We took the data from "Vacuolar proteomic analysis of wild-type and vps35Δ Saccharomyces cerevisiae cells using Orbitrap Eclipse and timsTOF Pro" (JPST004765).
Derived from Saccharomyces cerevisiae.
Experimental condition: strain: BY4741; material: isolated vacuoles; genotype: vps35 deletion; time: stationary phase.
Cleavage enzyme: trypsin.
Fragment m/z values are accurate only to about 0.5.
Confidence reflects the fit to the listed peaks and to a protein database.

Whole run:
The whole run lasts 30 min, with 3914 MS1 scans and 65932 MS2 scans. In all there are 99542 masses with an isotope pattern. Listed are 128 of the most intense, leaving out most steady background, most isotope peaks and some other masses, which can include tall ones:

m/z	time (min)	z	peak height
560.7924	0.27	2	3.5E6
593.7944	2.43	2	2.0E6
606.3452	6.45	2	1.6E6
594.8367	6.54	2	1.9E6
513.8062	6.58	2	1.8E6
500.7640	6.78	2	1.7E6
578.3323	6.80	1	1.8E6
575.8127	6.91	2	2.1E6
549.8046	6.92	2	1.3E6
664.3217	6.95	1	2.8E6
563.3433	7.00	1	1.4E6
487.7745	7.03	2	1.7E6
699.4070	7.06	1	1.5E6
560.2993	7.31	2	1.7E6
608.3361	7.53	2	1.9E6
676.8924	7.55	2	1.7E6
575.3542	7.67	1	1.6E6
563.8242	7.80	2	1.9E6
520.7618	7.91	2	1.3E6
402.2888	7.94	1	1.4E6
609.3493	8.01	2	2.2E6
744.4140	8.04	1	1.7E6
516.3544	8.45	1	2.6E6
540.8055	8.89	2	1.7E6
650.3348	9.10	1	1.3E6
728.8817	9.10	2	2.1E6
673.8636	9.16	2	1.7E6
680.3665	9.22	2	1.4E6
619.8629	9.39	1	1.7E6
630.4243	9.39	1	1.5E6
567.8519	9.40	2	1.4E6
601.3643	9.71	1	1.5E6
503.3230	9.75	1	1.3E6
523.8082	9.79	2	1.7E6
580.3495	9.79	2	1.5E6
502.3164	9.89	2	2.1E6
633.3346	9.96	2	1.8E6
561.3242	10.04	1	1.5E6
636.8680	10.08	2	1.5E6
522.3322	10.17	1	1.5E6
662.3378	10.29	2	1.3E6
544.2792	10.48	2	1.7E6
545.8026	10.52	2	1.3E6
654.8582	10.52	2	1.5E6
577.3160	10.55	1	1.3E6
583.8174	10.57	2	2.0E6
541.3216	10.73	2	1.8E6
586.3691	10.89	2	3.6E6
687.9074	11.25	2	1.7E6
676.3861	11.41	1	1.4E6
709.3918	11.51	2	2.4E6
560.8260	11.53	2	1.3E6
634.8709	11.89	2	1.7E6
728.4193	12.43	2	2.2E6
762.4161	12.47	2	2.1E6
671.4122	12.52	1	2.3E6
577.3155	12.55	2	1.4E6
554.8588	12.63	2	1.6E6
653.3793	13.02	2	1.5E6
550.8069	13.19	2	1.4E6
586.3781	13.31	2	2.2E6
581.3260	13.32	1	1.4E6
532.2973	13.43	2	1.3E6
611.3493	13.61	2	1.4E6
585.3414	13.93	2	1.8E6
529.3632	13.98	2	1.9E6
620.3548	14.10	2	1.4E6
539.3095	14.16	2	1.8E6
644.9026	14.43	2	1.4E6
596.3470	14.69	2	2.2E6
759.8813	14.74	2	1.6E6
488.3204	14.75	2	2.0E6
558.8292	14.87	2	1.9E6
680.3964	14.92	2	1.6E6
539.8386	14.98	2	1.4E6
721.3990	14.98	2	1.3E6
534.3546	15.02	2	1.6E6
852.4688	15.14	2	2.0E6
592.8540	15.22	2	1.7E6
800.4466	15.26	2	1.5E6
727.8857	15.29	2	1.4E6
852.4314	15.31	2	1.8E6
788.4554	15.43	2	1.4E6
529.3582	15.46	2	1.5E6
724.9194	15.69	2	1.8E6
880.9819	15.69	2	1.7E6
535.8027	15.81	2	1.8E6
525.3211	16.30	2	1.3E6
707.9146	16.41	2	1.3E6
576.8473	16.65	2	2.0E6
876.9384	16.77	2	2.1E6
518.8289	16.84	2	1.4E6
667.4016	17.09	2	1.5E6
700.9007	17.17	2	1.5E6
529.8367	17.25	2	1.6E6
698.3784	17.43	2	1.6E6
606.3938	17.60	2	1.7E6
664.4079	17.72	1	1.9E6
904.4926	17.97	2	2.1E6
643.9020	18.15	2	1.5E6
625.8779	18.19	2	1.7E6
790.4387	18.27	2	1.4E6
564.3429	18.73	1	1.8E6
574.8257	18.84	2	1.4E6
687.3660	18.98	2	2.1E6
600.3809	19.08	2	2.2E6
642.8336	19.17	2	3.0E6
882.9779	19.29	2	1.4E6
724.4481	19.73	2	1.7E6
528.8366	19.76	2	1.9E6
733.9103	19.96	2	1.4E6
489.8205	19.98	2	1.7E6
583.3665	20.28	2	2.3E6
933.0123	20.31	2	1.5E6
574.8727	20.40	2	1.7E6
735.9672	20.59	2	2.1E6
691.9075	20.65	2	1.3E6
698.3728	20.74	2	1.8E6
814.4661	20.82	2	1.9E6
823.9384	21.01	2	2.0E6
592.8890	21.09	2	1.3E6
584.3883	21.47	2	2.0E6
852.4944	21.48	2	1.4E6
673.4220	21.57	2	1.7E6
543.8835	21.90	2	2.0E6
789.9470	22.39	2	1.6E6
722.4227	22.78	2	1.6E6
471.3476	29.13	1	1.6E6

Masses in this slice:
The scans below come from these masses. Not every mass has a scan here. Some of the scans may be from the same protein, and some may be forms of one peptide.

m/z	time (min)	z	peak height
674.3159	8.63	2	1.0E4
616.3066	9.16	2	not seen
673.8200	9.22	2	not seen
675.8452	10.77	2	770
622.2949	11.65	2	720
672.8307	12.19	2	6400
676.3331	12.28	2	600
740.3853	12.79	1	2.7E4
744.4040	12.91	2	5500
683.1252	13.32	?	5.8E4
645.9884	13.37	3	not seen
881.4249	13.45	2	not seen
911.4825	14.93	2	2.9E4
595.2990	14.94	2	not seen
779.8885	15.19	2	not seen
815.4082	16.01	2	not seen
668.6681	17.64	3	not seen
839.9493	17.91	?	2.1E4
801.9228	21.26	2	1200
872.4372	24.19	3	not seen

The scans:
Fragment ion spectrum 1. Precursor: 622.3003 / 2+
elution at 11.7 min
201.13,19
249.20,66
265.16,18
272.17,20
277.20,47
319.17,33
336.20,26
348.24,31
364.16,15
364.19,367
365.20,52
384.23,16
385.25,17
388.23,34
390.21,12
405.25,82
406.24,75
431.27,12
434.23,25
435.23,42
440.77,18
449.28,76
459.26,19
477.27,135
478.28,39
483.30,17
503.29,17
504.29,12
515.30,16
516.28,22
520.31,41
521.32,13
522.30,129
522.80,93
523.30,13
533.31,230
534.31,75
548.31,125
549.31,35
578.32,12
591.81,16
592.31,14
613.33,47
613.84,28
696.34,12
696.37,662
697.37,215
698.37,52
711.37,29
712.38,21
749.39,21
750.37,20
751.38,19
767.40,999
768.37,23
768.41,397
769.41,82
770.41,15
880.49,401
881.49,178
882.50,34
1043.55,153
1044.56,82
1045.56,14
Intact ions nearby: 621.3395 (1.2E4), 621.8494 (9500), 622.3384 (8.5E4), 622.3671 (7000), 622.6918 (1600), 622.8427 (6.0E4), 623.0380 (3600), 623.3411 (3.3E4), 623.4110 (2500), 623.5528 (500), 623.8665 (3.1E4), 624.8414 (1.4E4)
What each peak is: y3 +TER (405.25); y4 +Q (533.31); y5 +Y (696.37); y6 +A (767.40); y7 +L (880.49); y8 +Y (1043.55); y8^2+ (522.30); b3 +AEY (364.19); b4 +L (477.27); b5 +A (548.31); b6 +Y (711.37); y3-NH3 (388.23); y4-NH3 (516.28); y6-H2O (749.39); a3 (336.20); a4 (449.28); a5 (520.31); precursor-H2O^2+ (613.33); b3 isotope (365.20); b4 isotope (478.28); y4 isotope (534.31); b5 isotope (549.31); y5 isotope (697.37); y6 isotope (768.37); y7 isotope (881.49); y8 isotope (1044.56)
Candidate sequences:
1. AEYLAYQTER (confidence 99%)
Source protein: V-type proton ATPase subunit B (VMA2, P16140)

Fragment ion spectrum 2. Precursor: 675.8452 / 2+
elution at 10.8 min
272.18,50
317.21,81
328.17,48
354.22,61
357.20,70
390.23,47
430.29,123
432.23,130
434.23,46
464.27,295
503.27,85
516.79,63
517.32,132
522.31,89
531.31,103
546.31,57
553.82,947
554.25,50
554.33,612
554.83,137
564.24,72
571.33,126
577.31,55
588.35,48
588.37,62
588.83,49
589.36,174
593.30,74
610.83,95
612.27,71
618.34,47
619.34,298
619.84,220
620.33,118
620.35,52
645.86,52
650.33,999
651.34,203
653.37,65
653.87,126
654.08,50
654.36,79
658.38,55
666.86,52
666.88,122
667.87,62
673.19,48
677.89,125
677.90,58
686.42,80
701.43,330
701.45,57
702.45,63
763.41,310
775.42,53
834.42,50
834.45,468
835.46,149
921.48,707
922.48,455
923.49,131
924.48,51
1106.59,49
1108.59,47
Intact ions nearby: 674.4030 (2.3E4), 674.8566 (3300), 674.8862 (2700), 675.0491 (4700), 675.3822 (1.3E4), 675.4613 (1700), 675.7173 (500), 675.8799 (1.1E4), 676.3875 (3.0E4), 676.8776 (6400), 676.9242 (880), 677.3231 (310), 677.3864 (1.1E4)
What each peak is: y4 (464.27); y5 +E (593.30); y6 +G (650.33); y7 +I (763.41); y8 +A (834.45); y9 +S (921.48); y10 +K(+57.02) (1106.59); y10^2+ (553.82); y11^2+ +M (619.34); b3 +LMK(+57.02) (430.29); b4 +S (517.32); b5 +A (588.37); b6 +I (701.43); y3-NH3 (390.23); b5-NH3 (571.33); precursor-H2O^2+ (666.88); y6 isotope (651.34); y8 isotope (835.46); y9 isotope (922.48)
Candidate sequences:
1. LMK(+57.02)SAIGEGMTR (confidence 75%)
2. none of these (confidence 25%)
Source protein: V-type proton ATPase subunit B (VMA2, P16140), if the peptide is right

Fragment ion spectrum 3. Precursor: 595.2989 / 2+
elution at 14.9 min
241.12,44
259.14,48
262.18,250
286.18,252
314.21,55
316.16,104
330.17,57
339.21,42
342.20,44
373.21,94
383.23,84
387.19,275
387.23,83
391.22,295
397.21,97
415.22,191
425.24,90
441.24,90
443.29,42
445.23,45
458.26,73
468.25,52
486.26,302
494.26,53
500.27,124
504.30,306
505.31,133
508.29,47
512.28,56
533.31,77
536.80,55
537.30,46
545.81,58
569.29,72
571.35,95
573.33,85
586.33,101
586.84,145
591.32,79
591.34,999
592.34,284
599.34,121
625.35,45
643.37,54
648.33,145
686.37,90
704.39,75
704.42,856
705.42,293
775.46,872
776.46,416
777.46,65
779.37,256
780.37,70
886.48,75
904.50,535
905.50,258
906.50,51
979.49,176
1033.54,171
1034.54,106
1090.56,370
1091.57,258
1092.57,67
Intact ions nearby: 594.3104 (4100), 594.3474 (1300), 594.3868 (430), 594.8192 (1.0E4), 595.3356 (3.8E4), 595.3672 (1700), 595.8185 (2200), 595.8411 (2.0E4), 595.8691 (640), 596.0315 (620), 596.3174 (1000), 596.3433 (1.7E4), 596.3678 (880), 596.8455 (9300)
What each peak is: y2 +DK (262.18); y3 +E (391.22); y4 +I (504.30); y5 +S (591.34); y6 +L (704.42); y7 +A (775.46); y8 +E (904.50); y9 +E (1033.54); y10 +G (1090.56); y10^2+ (545.81); b3 +VGE (286.18); b4 +E (415.22); b5 +A (486.26); b6 +L (599.34); b7 +S (686.37); y3-H2O (373.21); y5-H2O (573.33); y8-H2O (886.48); y9-H2O^2+ (508.29); y10-H2O^2+ (536.80); b4-H2O (397.21); b5-H2O (468.25); a4 (387.19); a5 (458.26); a6 (571.35); precursor-H2O^2+ (586.33); y4 isotope (505.31); y5 isotope (592.34); y6 isotope (705.42); y7 isotope (776.46); y8 isotope (905.50); y9 isotope (1034.54); y10 isotope (1091.57)
Candidate sequences:
1. VGEEALSIEDK (confidence 99%)
Source protein: V-type proton ATPase subunit B (VMA2, P16140)

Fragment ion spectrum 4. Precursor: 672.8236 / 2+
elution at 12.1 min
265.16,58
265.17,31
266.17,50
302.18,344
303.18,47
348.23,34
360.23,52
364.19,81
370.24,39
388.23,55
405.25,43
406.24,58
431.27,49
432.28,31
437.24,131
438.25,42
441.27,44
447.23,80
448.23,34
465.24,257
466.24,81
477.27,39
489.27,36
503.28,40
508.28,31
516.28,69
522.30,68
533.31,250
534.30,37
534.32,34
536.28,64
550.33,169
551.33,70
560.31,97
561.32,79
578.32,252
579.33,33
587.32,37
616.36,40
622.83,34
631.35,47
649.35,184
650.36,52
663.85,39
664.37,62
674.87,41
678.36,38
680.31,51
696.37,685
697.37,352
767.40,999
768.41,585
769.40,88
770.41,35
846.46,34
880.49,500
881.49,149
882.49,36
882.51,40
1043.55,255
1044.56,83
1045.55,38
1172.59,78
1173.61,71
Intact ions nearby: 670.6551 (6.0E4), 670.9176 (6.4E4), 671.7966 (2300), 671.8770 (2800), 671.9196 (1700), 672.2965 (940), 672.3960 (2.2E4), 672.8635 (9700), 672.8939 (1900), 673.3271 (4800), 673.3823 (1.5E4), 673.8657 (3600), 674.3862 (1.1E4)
Compared with scan 1, the neutral mass is about 101.05 Da heavier. Shared peaks include that scan's y3, y4, y5, y6, y7, y8 and y8^2+. Shifted by that mass: scan 1's b3 to 465.24 (b4 here), b4 to 578.32 (b5 here), b5 to 649.35 (b6 here).
What each peak is: y3 +TER (405.25); y4 +Q (533.31); y5 +Y (696.37); y6 +A (767.40); y7 +L (880.49); y8 +Y (1043.55); y8^2+ (522.30); y9 +E (1172.59); b3 +TAE (302.18); b4 +Y (465.24); b5 +L (578.32); b6 +A (649.35); y3-NH3 (388.23); y4-NH3 (516.28); y5-H2O (678.36); b4-H2O (447.23); b5-H2O (560.31); b6-H2O (631.35); a4 (437.24); a5 (550.33); precursor-H2O^2+ (663.85); b4 isotope (466.24); y4 isotope (534.30); b5 isotope (579.33); b6 isotope (650.36); y5 isotope (697.37); y6 isotope (768.41); y7 isotope (881.49); y8 isotope (1044.56); y9 isotope (1173.61)
Candidate sequences:
1. TAEYLAYQTER (confidence 99%)
Source protein: V-type proton ATPase subunit B (VMA2, P16140)

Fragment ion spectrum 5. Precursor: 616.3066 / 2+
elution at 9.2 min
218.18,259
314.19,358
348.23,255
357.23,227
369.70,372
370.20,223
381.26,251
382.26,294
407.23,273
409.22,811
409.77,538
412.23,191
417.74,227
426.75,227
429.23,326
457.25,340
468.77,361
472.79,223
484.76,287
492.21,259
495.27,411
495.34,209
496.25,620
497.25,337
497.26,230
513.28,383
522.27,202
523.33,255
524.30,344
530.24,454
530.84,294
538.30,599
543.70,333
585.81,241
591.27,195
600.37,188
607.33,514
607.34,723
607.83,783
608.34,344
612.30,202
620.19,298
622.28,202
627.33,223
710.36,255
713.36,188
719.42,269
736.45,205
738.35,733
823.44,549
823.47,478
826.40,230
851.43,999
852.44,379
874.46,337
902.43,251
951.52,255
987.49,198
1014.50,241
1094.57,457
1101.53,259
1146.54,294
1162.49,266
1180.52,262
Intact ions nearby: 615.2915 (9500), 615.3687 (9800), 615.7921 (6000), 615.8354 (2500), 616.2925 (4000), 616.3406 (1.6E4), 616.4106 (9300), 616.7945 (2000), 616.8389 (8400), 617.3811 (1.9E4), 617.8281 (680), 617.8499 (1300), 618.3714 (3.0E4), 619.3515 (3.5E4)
What each peak is: y2 +AK (218.18); y3 +Y (381.26); y5 +QL (622.28); y6 +N (736.45); y7 +S (823.44); y7^2+ (412.23); y10 +GDV (1094.57); b4 (409.22); b5 +S (496.25); b7 +NQ (738.35); b7^2+ (369.70); b8 +L (851.43); b9 +Y (1014.50); y6-NH3 (719.42); a7 (710.36); precursor-H2O^2+ (607.34); b8 isotope (852.44)
Candidate sequences:
1. HGDVSNQLYAK (confidence 99%)
Source protein: V-type proton ATPase subunit B (VMA2, P16140)

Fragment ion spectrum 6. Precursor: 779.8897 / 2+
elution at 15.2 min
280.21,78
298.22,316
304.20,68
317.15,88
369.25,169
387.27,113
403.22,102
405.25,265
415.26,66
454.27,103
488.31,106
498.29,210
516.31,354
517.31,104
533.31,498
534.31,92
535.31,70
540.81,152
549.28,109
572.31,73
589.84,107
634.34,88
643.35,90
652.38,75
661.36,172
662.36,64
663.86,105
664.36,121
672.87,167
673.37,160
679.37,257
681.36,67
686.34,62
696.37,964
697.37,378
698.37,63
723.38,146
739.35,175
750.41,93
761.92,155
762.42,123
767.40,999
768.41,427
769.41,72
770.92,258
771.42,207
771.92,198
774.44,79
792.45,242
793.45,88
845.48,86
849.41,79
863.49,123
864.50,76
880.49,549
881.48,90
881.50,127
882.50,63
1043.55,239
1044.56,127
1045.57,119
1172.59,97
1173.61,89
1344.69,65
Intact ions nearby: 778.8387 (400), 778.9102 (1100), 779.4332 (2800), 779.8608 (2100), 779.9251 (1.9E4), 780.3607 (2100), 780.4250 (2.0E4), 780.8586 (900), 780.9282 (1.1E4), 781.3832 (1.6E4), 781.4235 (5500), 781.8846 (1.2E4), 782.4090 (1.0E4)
Relative to scan 4, this peptide measures about 214.13 Da heavier. Shared peaks include scan 4's y3, y4, y5, y6, y7, y8 and y9. Shifted by that mass: that scan's b3 to 516.31 (b5 here), b4 to 679.37 (b6 here), b5 to 792.45 (b7 here), b6 to 863.49 (b8 here).
What each peak is: y2 +ER (304.20); y3 +T (405.25); y4 +Q (533.31); y5 +Y (696.37); y6 +A (767.40); y7 +L (880.49); y8 +Y (1043.55); y9 +E (1172.59); y11 +TA (1344.69); y11^2+ (672.87); y12^2+ +T (723.38); b4 (387.27); b5 +E (516.31); b6 +Y (679.37); b7 +L (792.45); b8 +A (863.49); y6-NH3 (750.41); b3-H2O (298.22); b4-H2O (369.25); b5-H2O (498.29); b6-H2O (661.36); b7-H2O (774.44); b8-H2O (845.48); a5 (488.31); precursor-H2O^2+ (770.92); b5 isotope (517.31); y4 isotope (534.31); y5 isotope (697.37); y6 isotope (768.41); b7 isotope (793.45); b8 isotope (864.50); y7 isotope (881.48); y8 isotope (1044.56); y9 isotope (1173.61)
Candidate sequences:
1. LTTAEYLAYQTER (confidence 99%)
Source protein: V-type proton ATPase subunit B (VMA2, P16140)

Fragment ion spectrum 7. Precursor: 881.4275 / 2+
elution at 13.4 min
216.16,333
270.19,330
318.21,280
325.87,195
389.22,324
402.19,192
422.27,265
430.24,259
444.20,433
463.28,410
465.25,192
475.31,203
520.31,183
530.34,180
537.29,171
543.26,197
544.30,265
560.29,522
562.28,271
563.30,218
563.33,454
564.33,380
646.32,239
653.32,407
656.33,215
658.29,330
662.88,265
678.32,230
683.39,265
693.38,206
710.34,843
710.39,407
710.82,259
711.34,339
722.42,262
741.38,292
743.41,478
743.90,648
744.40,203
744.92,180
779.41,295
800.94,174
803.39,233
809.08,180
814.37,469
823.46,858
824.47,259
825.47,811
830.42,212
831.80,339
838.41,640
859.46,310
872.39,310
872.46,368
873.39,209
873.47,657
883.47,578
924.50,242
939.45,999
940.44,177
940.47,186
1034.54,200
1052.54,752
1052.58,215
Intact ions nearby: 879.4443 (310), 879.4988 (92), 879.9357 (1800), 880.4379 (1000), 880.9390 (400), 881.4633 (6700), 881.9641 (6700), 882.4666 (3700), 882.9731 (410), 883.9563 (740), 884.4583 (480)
What each peak is: y5 (653.32); y7 +QG (838.41); y8 +T (939.45); y9 +I (1052.54); y12^2+ +K(+57.02)TF (743.41); b4 (563.33); b6 +FI (823.46); b7 +T (924.50); y3-NH3 (402.19); b3-H2O (444.20); b5-NH3 (693.38); y6 or b5 (710.34); b8-H2O or y9-H2O (1034.54); precursor-H2O^2+ (872.46); b6 isotope (824.47); y8 isotope (940.44)
Candidate sequences:
1. FEK(+57.02)TFITQGAYEDR (confidence 75%)
2. none of these (confidence 25%)
Source protein: V-type proton ATPase subunit B (VMA2, P16140), if the peptide is right

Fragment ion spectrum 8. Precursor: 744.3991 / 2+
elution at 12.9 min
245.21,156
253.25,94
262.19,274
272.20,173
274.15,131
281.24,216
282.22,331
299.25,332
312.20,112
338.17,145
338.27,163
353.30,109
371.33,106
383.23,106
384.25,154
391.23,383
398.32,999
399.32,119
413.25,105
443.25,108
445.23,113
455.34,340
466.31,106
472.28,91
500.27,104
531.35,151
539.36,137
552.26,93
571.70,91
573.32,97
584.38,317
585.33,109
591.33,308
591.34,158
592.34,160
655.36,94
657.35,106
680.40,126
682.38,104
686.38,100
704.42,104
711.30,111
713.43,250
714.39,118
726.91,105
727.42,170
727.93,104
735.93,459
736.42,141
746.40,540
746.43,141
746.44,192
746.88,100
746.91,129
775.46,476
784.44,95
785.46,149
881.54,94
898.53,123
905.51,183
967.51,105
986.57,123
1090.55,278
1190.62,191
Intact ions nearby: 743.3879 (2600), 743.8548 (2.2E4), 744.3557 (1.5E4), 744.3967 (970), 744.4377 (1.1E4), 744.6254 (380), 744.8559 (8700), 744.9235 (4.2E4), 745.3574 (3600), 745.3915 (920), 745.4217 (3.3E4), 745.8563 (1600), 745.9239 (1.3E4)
Against scan 3, this peptide measures about 298.20 Da heavier. The peaks in common include that scan's y2, y3, y5, y6, y7 and y10. Shifted by that mass: scan 3's b3 to 584.38 (b6 here), b4 to 713.43 (b7 here), b5 to 784.44 (b8 here).
What each peak is: y2 +DK (262.19); y3 +E (391.23); y5 +SI (591.33); y6 +L (704.42); y7 +A (775.46); y10 +GEE (1090.55); y13^2+ +AVV (680.40); b3 +KAV (299.25); b4 +V (398.32); b5 +G (455.34); b6 +E (584.38); b7 +E (713.43); b8 +A (784.44); y5-H2O (573.32); y6-H2O (686.38); b3-H2O (281.24); b3-NH3 (282.22); b10-NH3 (967.51); b4 isotope (399.32); b6 isotope (585.33); b7 isotope (714.39)
Candidate sequences:
1. KAVVGEEALSIEDK (confidence 99%)
Source protein: V-type proton ATPase subunit B (VMA2, P16140)

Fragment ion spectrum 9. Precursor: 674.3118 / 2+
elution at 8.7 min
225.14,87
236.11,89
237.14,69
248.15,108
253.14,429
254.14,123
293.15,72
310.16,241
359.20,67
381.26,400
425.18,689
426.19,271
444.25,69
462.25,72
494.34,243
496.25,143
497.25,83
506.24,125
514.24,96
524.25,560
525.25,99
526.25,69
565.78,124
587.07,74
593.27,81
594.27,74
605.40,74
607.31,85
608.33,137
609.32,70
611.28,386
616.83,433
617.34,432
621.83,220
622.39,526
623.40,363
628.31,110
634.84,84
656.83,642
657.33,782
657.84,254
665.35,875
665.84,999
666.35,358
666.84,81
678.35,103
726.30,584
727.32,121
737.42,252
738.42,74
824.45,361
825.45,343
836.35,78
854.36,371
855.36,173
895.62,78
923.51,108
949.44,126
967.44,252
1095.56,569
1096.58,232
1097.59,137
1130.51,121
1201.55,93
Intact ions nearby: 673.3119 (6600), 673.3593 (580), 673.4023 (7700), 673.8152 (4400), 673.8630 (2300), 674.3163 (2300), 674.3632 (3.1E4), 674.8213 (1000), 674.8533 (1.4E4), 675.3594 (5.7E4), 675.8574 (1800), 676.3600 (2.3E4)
Compared with scan 5, this peptide measures about 116.01 Da heavier. Shared peaks include that scan's y3 and y5. Moved by the same mass: scan 5's b7 to 854.36 (b8 here), b8 to 967.44 (b9 here), b9 to 1130.51 (b10 here).
What each peak is: y3 +YAK (381.26); y4 +L (494.34); y5 +Q (622.39); y6 +N(+0.98) (737.42); y7 +S (824.45); y8 +V (923.51); y8^2+ (462.25); y10 +GD (1095.56); y11^2+ +H (616.83); b2 +DH (253.14); b3 +G (310.16); b4 +D (425.18); b5 +V (524.25); b6 +S (611.28); b7 +N(+0.98) (726.30); b8 +Q (854.36); b9 +L (967.44); b10 +Y (1130.51); b10^2+ (565.78); b11 +A (1201.55); y5-NH3 (605.40); b2-NH3 (236.11); b3-NH3 (293.15); b5-H2O (506.24); b6-H2O (593.27); b8-H2O (836.35); b9-H2O (949.44); a2 (225.14); a5 (496.25); precursor-H2O^2+ (665.35); b4 isotope (426.19); b5 isotope (525.25); b7 isotope (727.32); y6 isotope (738.42); b8 isotope (855.36); y10 isotope (1096.58)
Candidate sequences:
1. DHGDVSN(+0.98)QLYAK (confidence 95%)
Source protein: V-type proton ATPase subunit B (VMA2, P16140)

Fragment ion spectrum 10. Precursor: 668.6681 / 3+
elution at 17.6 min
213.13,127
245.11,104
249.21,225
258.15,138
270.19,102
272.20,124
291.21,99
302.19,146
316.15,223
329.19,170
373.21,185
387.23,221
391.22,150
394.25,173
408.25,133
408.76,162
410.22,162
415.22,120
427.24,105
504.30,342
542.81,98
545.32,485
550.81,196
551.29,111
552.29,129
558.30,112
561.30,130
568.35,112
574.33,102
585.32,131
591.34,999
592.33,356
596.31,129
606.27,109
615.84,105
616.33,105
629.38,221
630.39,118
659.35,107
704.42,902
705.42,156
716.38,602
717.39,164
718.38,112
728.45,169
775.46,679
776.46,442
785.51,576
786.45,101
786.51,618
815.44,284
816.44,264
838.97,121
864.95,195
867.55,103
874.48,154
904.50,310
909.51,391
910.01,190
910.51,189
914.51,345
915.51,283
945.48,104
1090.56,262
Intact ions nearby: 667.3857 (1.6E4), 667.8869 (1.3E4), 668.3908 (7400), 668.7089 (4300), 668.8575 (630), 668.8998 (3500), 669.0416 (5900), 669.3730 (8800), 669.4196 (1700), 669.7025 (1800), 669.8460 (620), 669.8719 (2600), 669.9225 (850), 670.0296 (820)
Against scan 8, the neutral mass is about 516.20 Da heavier. The peaks in common include scan 8's y3, y5, y6, y7 and y10. Moved by the same mass: that scan's b3 to 815.44 (b8 here), b4 to 914.51 (b9 here).
What each peak is: y3 +EDK (391.22); y4 +I (504.30); y5 +S (591.34); y6 +L (704.42); y7 +A (775.46); y8 +E (904.50); y10 +GE (1090.56); y17^2+ (909.51); y18^2+ +A (945.48); b3 +DAA (258.15); b4 +A (329.19); b7 +MK(+57.02)A (716.38); b8 +V (815.44); b8^2+ (408.25); b9 +V (914.51); b11^2+ +GE (550.81); y2-NH3 (245.11); y3-H2O (373.21); y5-NH3 (574.33); y5 isotope (592.33); y6 isotope (705.42); b7 isotope (717.39); y7 isotope (776.46)
Candidate sequences:
1. DAAAMK(+57.02)AVVGEEALSIEDK (confidence 70%)
2. DAAAM(+57.02)KAVVGEEALSIEDK (confidence 5%)
3. none of these (confidence 25%)
The site of the modification is ambiguous.
Source protein: V-type proton ATPase subunit B (VMA2, P16140), if the peptide is right

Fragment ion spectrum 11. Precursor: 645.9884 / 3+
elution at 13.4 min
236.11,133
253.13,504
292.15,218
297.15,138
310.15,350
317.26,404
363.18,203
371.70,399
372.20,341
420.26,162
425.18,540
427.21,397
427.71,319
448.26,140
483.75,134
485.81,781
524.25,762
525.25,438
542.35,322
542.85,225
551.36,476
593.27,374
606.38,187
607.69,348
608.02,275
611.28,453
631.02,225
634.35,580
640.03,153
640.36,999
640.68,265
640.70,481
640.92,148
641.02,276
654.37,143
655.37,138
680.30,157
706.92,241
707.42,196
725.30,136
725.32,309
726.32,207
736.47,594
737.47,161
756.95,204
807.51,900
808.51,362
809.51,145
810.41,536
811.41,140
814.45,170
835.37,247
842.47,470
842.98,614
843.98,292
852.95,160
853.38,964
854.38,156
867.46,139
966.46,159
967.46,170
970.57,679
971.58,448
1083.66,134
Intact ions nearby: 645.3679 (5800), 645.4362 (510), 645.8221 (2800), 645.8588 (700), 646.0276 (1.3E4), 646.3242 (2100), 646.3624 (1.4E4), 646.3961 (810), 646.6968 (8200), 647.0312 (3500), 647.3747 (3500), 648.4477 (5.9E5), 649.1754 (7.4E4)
Compared with scan 9, this peptide measures about 588.33 Da heavier. Recurring here: scan 9's b2, b3, b4, b5 and b6.
What each peak is: y3 +IGK (317.26); y5 +YA (551.36); y6 +K(+57.02) (736.47); y7 +A (807.51); y8 +Y (970.57); y8^2+ (485.81); y9 +L (1083.66); y9^2+ (542.35); y10^2+ +Q (606.38); y12^2+ +SN (706.92); y15^2+ +GDV (842.47); y16^3+ +H (607.69); b2 +DH (253.13); b3 +G (310.15); b4 +D (425.18); b5 +V (524.25); b6 +S (611.28); b7 +N (725.32); b7^2+ (363.18); b8 +Q (853.38); b8^2+ (427.21); b9 +L (966.46); b9^2+ (483.75); b14^2+ (810.41); b3-H2O (292.15); b6-H2O (593.27); b8-H2O (835.37); precursor-H2O^3+ (640.36); y6 isotope (737.47); y7 isotope (808.51); b8 isotope (854.38); y8 isotope (971.58)
Candidate sequences:
1. DHGDVSNQLYAK(+57.02)YAIGK (confidence 75%)
2. none of these (confidence 25%)
Source protein: V-type proton ATPase subunit B (VMA2, P16140), if the peptide is right

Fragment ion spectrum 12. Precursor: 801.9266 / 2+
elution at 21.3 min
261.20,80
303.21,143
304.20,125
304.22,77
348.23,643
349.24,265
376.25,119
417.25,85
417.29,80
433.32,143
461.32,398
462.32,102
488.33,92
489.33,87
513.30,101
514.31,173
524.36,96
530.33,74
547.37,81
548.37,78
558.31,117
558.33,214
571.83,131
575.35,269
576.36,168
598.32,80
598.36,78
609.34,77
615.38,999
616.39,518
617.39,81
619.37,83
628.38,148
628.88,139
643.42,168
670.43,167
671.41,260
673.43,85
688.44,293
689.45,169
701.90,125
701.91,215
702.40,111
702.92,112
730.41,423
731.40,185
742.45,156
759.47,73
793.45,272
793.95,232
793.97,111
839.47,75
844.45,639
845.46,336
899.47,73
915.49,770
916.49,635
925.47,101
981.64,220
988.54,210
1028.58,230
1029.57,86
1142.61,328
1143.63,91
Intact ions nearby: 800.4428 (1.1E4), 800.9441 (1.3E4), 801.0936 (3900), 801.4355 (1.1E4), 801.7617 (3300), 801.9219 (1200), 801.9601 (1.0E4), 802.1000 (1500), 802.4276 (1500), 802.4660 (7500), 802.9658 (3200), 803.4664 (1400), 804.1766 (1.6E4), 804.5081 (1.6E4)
What each peak is: y2 +ER (304.20); y3 +I (417.25); y5 +PT (615.38); y6 +D (730.41); y7 +N (844.45); y8 +A (915.49); y9 +L (1028.58); y10 +N (1142.61); y10^2+ (571.83); y11^2+ +L (628.38); y12^2+ +F (701.91); b3 +SLF (348.23); b4 +L (461.32); b5 +N (575.35); b6 +L (688.44); b7 +A (759.47); b9 +ND (988.54); y5-NH3 (598.32); b5-NH3 (558.33); b6-H2O (670.43); b6-NH3 (671.41); b7-NH3 (742.45); a4 (433.32); a5 (547.37); b4 isotope (462.32); y5 isotope (616.39); b6 isotope (689.45); y6 isotope (731.40); y7 isotope (845.46); y9 isotope (1029.57); y10 isotope (1143.63)
Candidate sequences:
1. SLFLNLANDPTIER (confidence 99%)
Source protein: V-type proton ATPase subunit B (VMA2, P16140)

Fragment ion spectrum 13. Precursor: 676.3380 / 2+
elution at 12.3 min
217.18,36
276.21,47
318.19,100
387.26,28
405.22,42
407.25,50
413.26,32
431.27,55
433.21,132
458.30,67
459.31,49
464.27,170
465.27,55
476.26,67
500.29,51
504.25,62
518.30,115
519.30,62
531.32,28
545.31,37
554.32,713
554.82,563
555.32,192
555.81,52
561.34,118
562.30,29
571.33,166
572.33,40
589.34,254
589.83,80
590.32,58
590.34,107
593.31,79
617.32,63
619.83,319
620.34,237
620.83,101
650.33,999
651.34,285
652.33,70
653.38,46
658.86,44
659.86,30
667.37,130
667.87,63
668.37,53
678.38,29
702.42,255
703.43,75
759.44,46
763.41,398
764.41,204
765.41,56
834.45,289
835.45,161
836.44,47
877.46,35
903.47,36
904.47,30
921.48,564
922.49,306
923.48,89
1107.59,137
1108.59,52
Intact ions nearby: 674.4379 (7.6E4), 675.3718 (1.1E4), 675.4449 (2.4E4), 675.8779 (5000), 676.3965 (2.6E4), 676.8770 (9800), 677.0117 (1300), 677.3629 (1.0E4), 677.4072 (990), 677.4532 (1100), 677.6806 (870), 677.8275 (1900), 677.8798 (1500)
What each peak is: y2 +TR (276.21); y3 +M (407.25); y4 +G (464.27); y5 +E (593.31); y6 +G (650.33); y7 +I (763.41); y8 +A (834.45); y9 +S (921.48); y10 +K(+58.01) (1107.59); y10^2+ (554.32); y11^2+ +M (619.83); b3 +LMK(+58.01) (431.27); b4 +S (518.30); b5 +A (589.34); b6 +I (702.42); b7 +G (759.44); y9-H2O (903.47); b3-H2O (413.26); b4-H2O (500.29); b5-H2O (571.33); a2 (217.18); a5 (561.34); precursor-H2O^2+ (667.37); y4 isotope (465.27); y6 isotope (651.34); b6 isotope (703.43); y7 isotope (764.41); y8 isotope (835.45); y9 isotope (922.49); y10 isotope (1108.59)
Candidate sequences:
1. LMK(+58.01)SAIGEGMTR (confidence 75%)
2. none of these (confidence 25%)
Source protein: V-type proton ATPase subunit B (VMA2, P16140), if the peptide is right

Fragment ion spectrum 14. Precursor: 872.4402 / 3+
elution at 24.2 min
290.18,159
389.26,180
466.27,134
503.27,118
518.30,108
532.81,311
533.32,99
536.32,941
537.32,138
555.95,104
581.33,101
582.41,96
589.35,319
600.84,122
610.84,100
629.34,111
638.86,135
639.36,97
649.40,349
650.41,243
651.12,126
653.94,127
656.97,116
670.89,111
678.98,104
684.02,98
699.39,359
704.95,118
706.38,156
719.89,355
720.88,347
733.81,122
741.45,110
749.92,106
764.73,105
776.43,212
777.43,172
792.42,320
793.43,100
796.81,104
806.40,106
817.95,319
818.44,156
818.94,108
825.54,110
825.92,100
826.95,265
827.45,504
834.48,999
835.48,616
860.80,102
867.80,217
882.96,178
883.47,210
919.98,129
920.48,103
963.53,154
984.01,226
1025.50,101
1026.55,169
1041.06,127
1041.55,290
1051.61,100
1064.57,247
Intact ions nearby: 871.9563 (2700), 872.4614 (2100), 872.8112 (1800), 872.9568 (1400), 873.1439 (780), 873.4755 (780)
What each peak is: y2 +DR (290.18); y3 +V (389.26); y4 +F (536.32); y5 +I (649.40); y6 +Q (777.43); y7 +G (834.48); y8 +E (963.53); y9 +T (1064.57); y9^2+ (532.81); y10^2+ +I (589.35); y11^2+ +Y (670.89); y12^2+ +G (699.39); y13^2+ +T (749.92); y14^2+ +L (806.40); b7 (792.42); b13^2+ (719.89); b14^2+ +I (776.43); b15^2+ +T (826.95); b17^2+ +EG (919.98); b18^2+ +Q (984.01); y4-H2O (518.30); b11-H2O^2+ (600.84); b12-H2O^2+ (629.34); b15-H2O^2+ (817.95); y4 isotope (537.32); b7 isotope (793.43); y7 isotope (835.48)
Candidate sequences:
1. DDITHPIPDLTGYITEGQIFVDR (confidence 99%)
Source protein: V-type proton ATPase subunit B (VMA2, P16140)

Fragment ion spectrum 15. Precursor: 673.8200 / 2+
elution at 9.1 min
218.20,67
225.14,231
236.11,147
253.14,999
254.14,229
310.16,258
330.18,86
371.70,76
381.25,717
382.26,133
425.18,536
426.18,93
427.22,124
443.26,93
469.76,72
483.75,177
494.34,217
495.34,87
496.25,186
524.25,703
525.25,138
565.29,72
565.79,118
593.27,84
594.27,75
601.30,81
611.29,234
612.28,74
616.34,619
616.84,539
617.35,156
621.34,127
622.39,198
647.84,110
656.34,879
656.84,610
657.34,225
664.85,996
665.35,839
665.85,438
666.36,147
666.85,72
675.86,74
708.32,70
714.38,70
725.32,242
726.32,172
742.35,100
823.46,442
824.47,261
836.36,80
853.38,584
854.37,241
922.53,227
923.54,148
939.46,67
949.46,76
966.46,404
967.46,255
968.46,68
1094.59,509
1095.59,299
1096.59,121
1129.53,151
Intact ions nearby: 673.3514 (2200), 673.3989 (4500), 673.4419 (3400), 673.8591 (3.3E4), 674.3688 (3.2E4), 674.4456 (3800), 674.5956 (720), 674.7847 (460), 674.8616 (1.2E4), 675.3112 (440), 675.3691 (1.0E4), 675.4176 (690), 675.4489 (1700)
Compared with scan 9, the neutral mass is about 0.98 Da lighter. Recurring here: that scan's b4, b5, b6, b10^2+, y3, y4, y5 and y11^2+.
What each peak is: y2 +AK (218.20); y3 +Y (381.25); y4 +L (494.34); y5 +Q (622.39); y7 +SN (823.46); y8 +V (922.53); y10 +GD (1094.59); y11^2+ +H (616.34); b2 +DH (253.14); b3 +G (310.16); b4 +D (425.18); b5 +V (524.25); b6 +S (611.29); b7 +N (725.32); b8 +Q (853.38); b8^2+ (427.22); b9 +L (966.46); b9^2+ (483.75); b10 +Y (1129.53); b10^2+ (565.29); b2-NH3 (236.11); b6-H2O (593.27); b7-NH3 (708.32); b8-NH3 (836.36); b9-NH3 (949.46); a2 (225.14); a5 (496.25); precursor-H2O^2+ (664.85); y3 isotope (382.26); b4 isotope (426.18); y4 isotope (495.34); b5 isotope (525.25); b6 isotope (612.28); y7 isotope (824.47); b8 isotope (854.37); y8 isotope (923.54); b9 isotope (967.46); y10 isotope (1095.59)
Candidate sequences:
1. DHGDVSNQLYAK (confidence 99%)
Source protein: V-type proton ATPase subunit B (VMA2, P16140)

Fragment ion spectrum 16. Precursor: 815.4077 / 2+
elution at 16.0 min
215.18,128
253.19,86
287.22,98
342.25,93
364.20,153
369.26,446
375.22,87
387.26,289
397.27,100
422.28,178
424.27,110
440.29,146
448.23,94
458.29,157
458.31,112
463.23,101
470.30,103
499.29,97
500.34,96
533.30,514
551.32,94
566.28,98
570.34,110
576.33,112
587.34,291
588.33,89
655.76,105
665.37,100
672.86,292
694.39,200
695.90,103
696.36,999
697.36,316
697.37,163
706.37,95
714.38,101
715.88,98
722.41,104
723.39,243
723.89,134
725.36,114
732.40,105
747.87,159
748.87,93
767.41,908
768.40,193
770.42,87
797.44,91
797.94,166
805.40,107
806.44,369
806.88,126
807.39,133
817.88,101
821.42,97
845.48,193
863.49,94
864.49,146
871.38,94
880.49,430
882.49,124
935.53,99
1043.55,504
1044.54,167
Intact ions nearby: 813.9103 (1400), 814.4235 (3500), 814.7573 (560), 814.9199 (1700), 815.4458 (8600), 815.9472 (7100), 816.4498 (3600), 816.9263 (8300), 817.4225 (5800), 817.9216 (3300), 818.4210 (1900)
Relative to scan 6, the neutral mass is about 71.04 Da heavier. Recurring here: that scan's y4, y5, y6, y7, y8, y11^2+ and y12^2+. Moved by the same mass: scan 6's b4 to 458.29 (b5 here), b5 to 587.34 (b6 here), b7 to 863.49 (b8 here).
What each peak is: y4 (533.30); y5 +Y (696.36); y6 +A (767.41); y7 +L (880.49); y8 +Y (1043.55); y11^2+ +TAE (672.86); y12^2+ +T (723.39); b4 (387.26); b5 +A (458.29); b6 +E (587.34); b8 +YL (863.49); b4-H2O (369.26); b5-H2O (440.29); b7-H2O (732.40); b8-H2O (845.48); precursor-H2O^2+ (806.44); b6 isotope (588.33); y5 isotope (697.36); y6 isotope (768.40); y8 isotope (1044.54)
Candidate sequences:
1. ALTTAEYLAYQTER (confidence 99%)
Source protein: V-type proton ATPase subunit B (VMA2, P16140)

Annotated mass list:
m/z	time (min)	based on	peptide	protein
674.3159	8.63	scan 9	DHGDVSN(+0.98)QLYAK	VMA2
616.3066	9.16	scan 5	HGDVSNQLYAK	VMA2
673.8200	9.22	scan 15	DHGDVSNQLYAK	VMA2
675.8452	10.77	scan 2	LMK(+57.02)SAIGEGMTR (uncertain)	VMA2, if the peptide is right
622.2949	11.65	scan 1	AEYLAYQTER	VMA2
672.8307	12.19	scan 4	TAEYLAYQTER	VMA2
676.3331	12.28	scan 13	LMK(+58.01)SAIGEGMTR (uncertain)	VMA2, if the peptide is right
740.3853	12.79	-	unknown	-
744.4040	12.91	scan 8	KAVVGEEALSIEDK	VMA2
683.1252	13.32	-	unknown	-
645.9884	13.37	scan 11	DHGDVSNQLYAK(+57.02)YAIGK (uncertain)	VMA2, if the peptide is right
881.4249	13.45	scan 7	FEK(+57.02)TFITQGAYEDR (uncertain)	VMA2, if the peptide is right
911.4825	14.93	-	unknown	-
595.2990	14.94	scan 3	VGEEALSIEDK	VMA2
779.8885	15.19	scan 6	LTTAEYLAYQTER	VMA2
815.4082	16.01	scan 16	ALTTAEYLAYQTER	VMA2
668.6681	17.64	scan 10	DAAAMK(+57.02)AVVGEEALSIEDK (uncertain)	VMA2, if the peptide is right
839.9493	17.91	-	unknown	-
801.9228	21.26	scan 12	SLFLNLANDPTIER	VMA2
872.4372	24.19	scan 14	DDITHPIPDLTGYITEGQIFVDR	VMA2

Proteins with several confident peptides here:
- Scans 1, 3, 4, 5, 6, 8, 9, 12, 14, 15 and 16: 10 peptides of V-type proton ATPase subunit B (VMA2, P16140). These scans cover residues 239-252, 259-272, 340-362, 395-406 and 417-430 of its 517 residues. Scans 2, 7, 10, 11 and 13 may belong here too.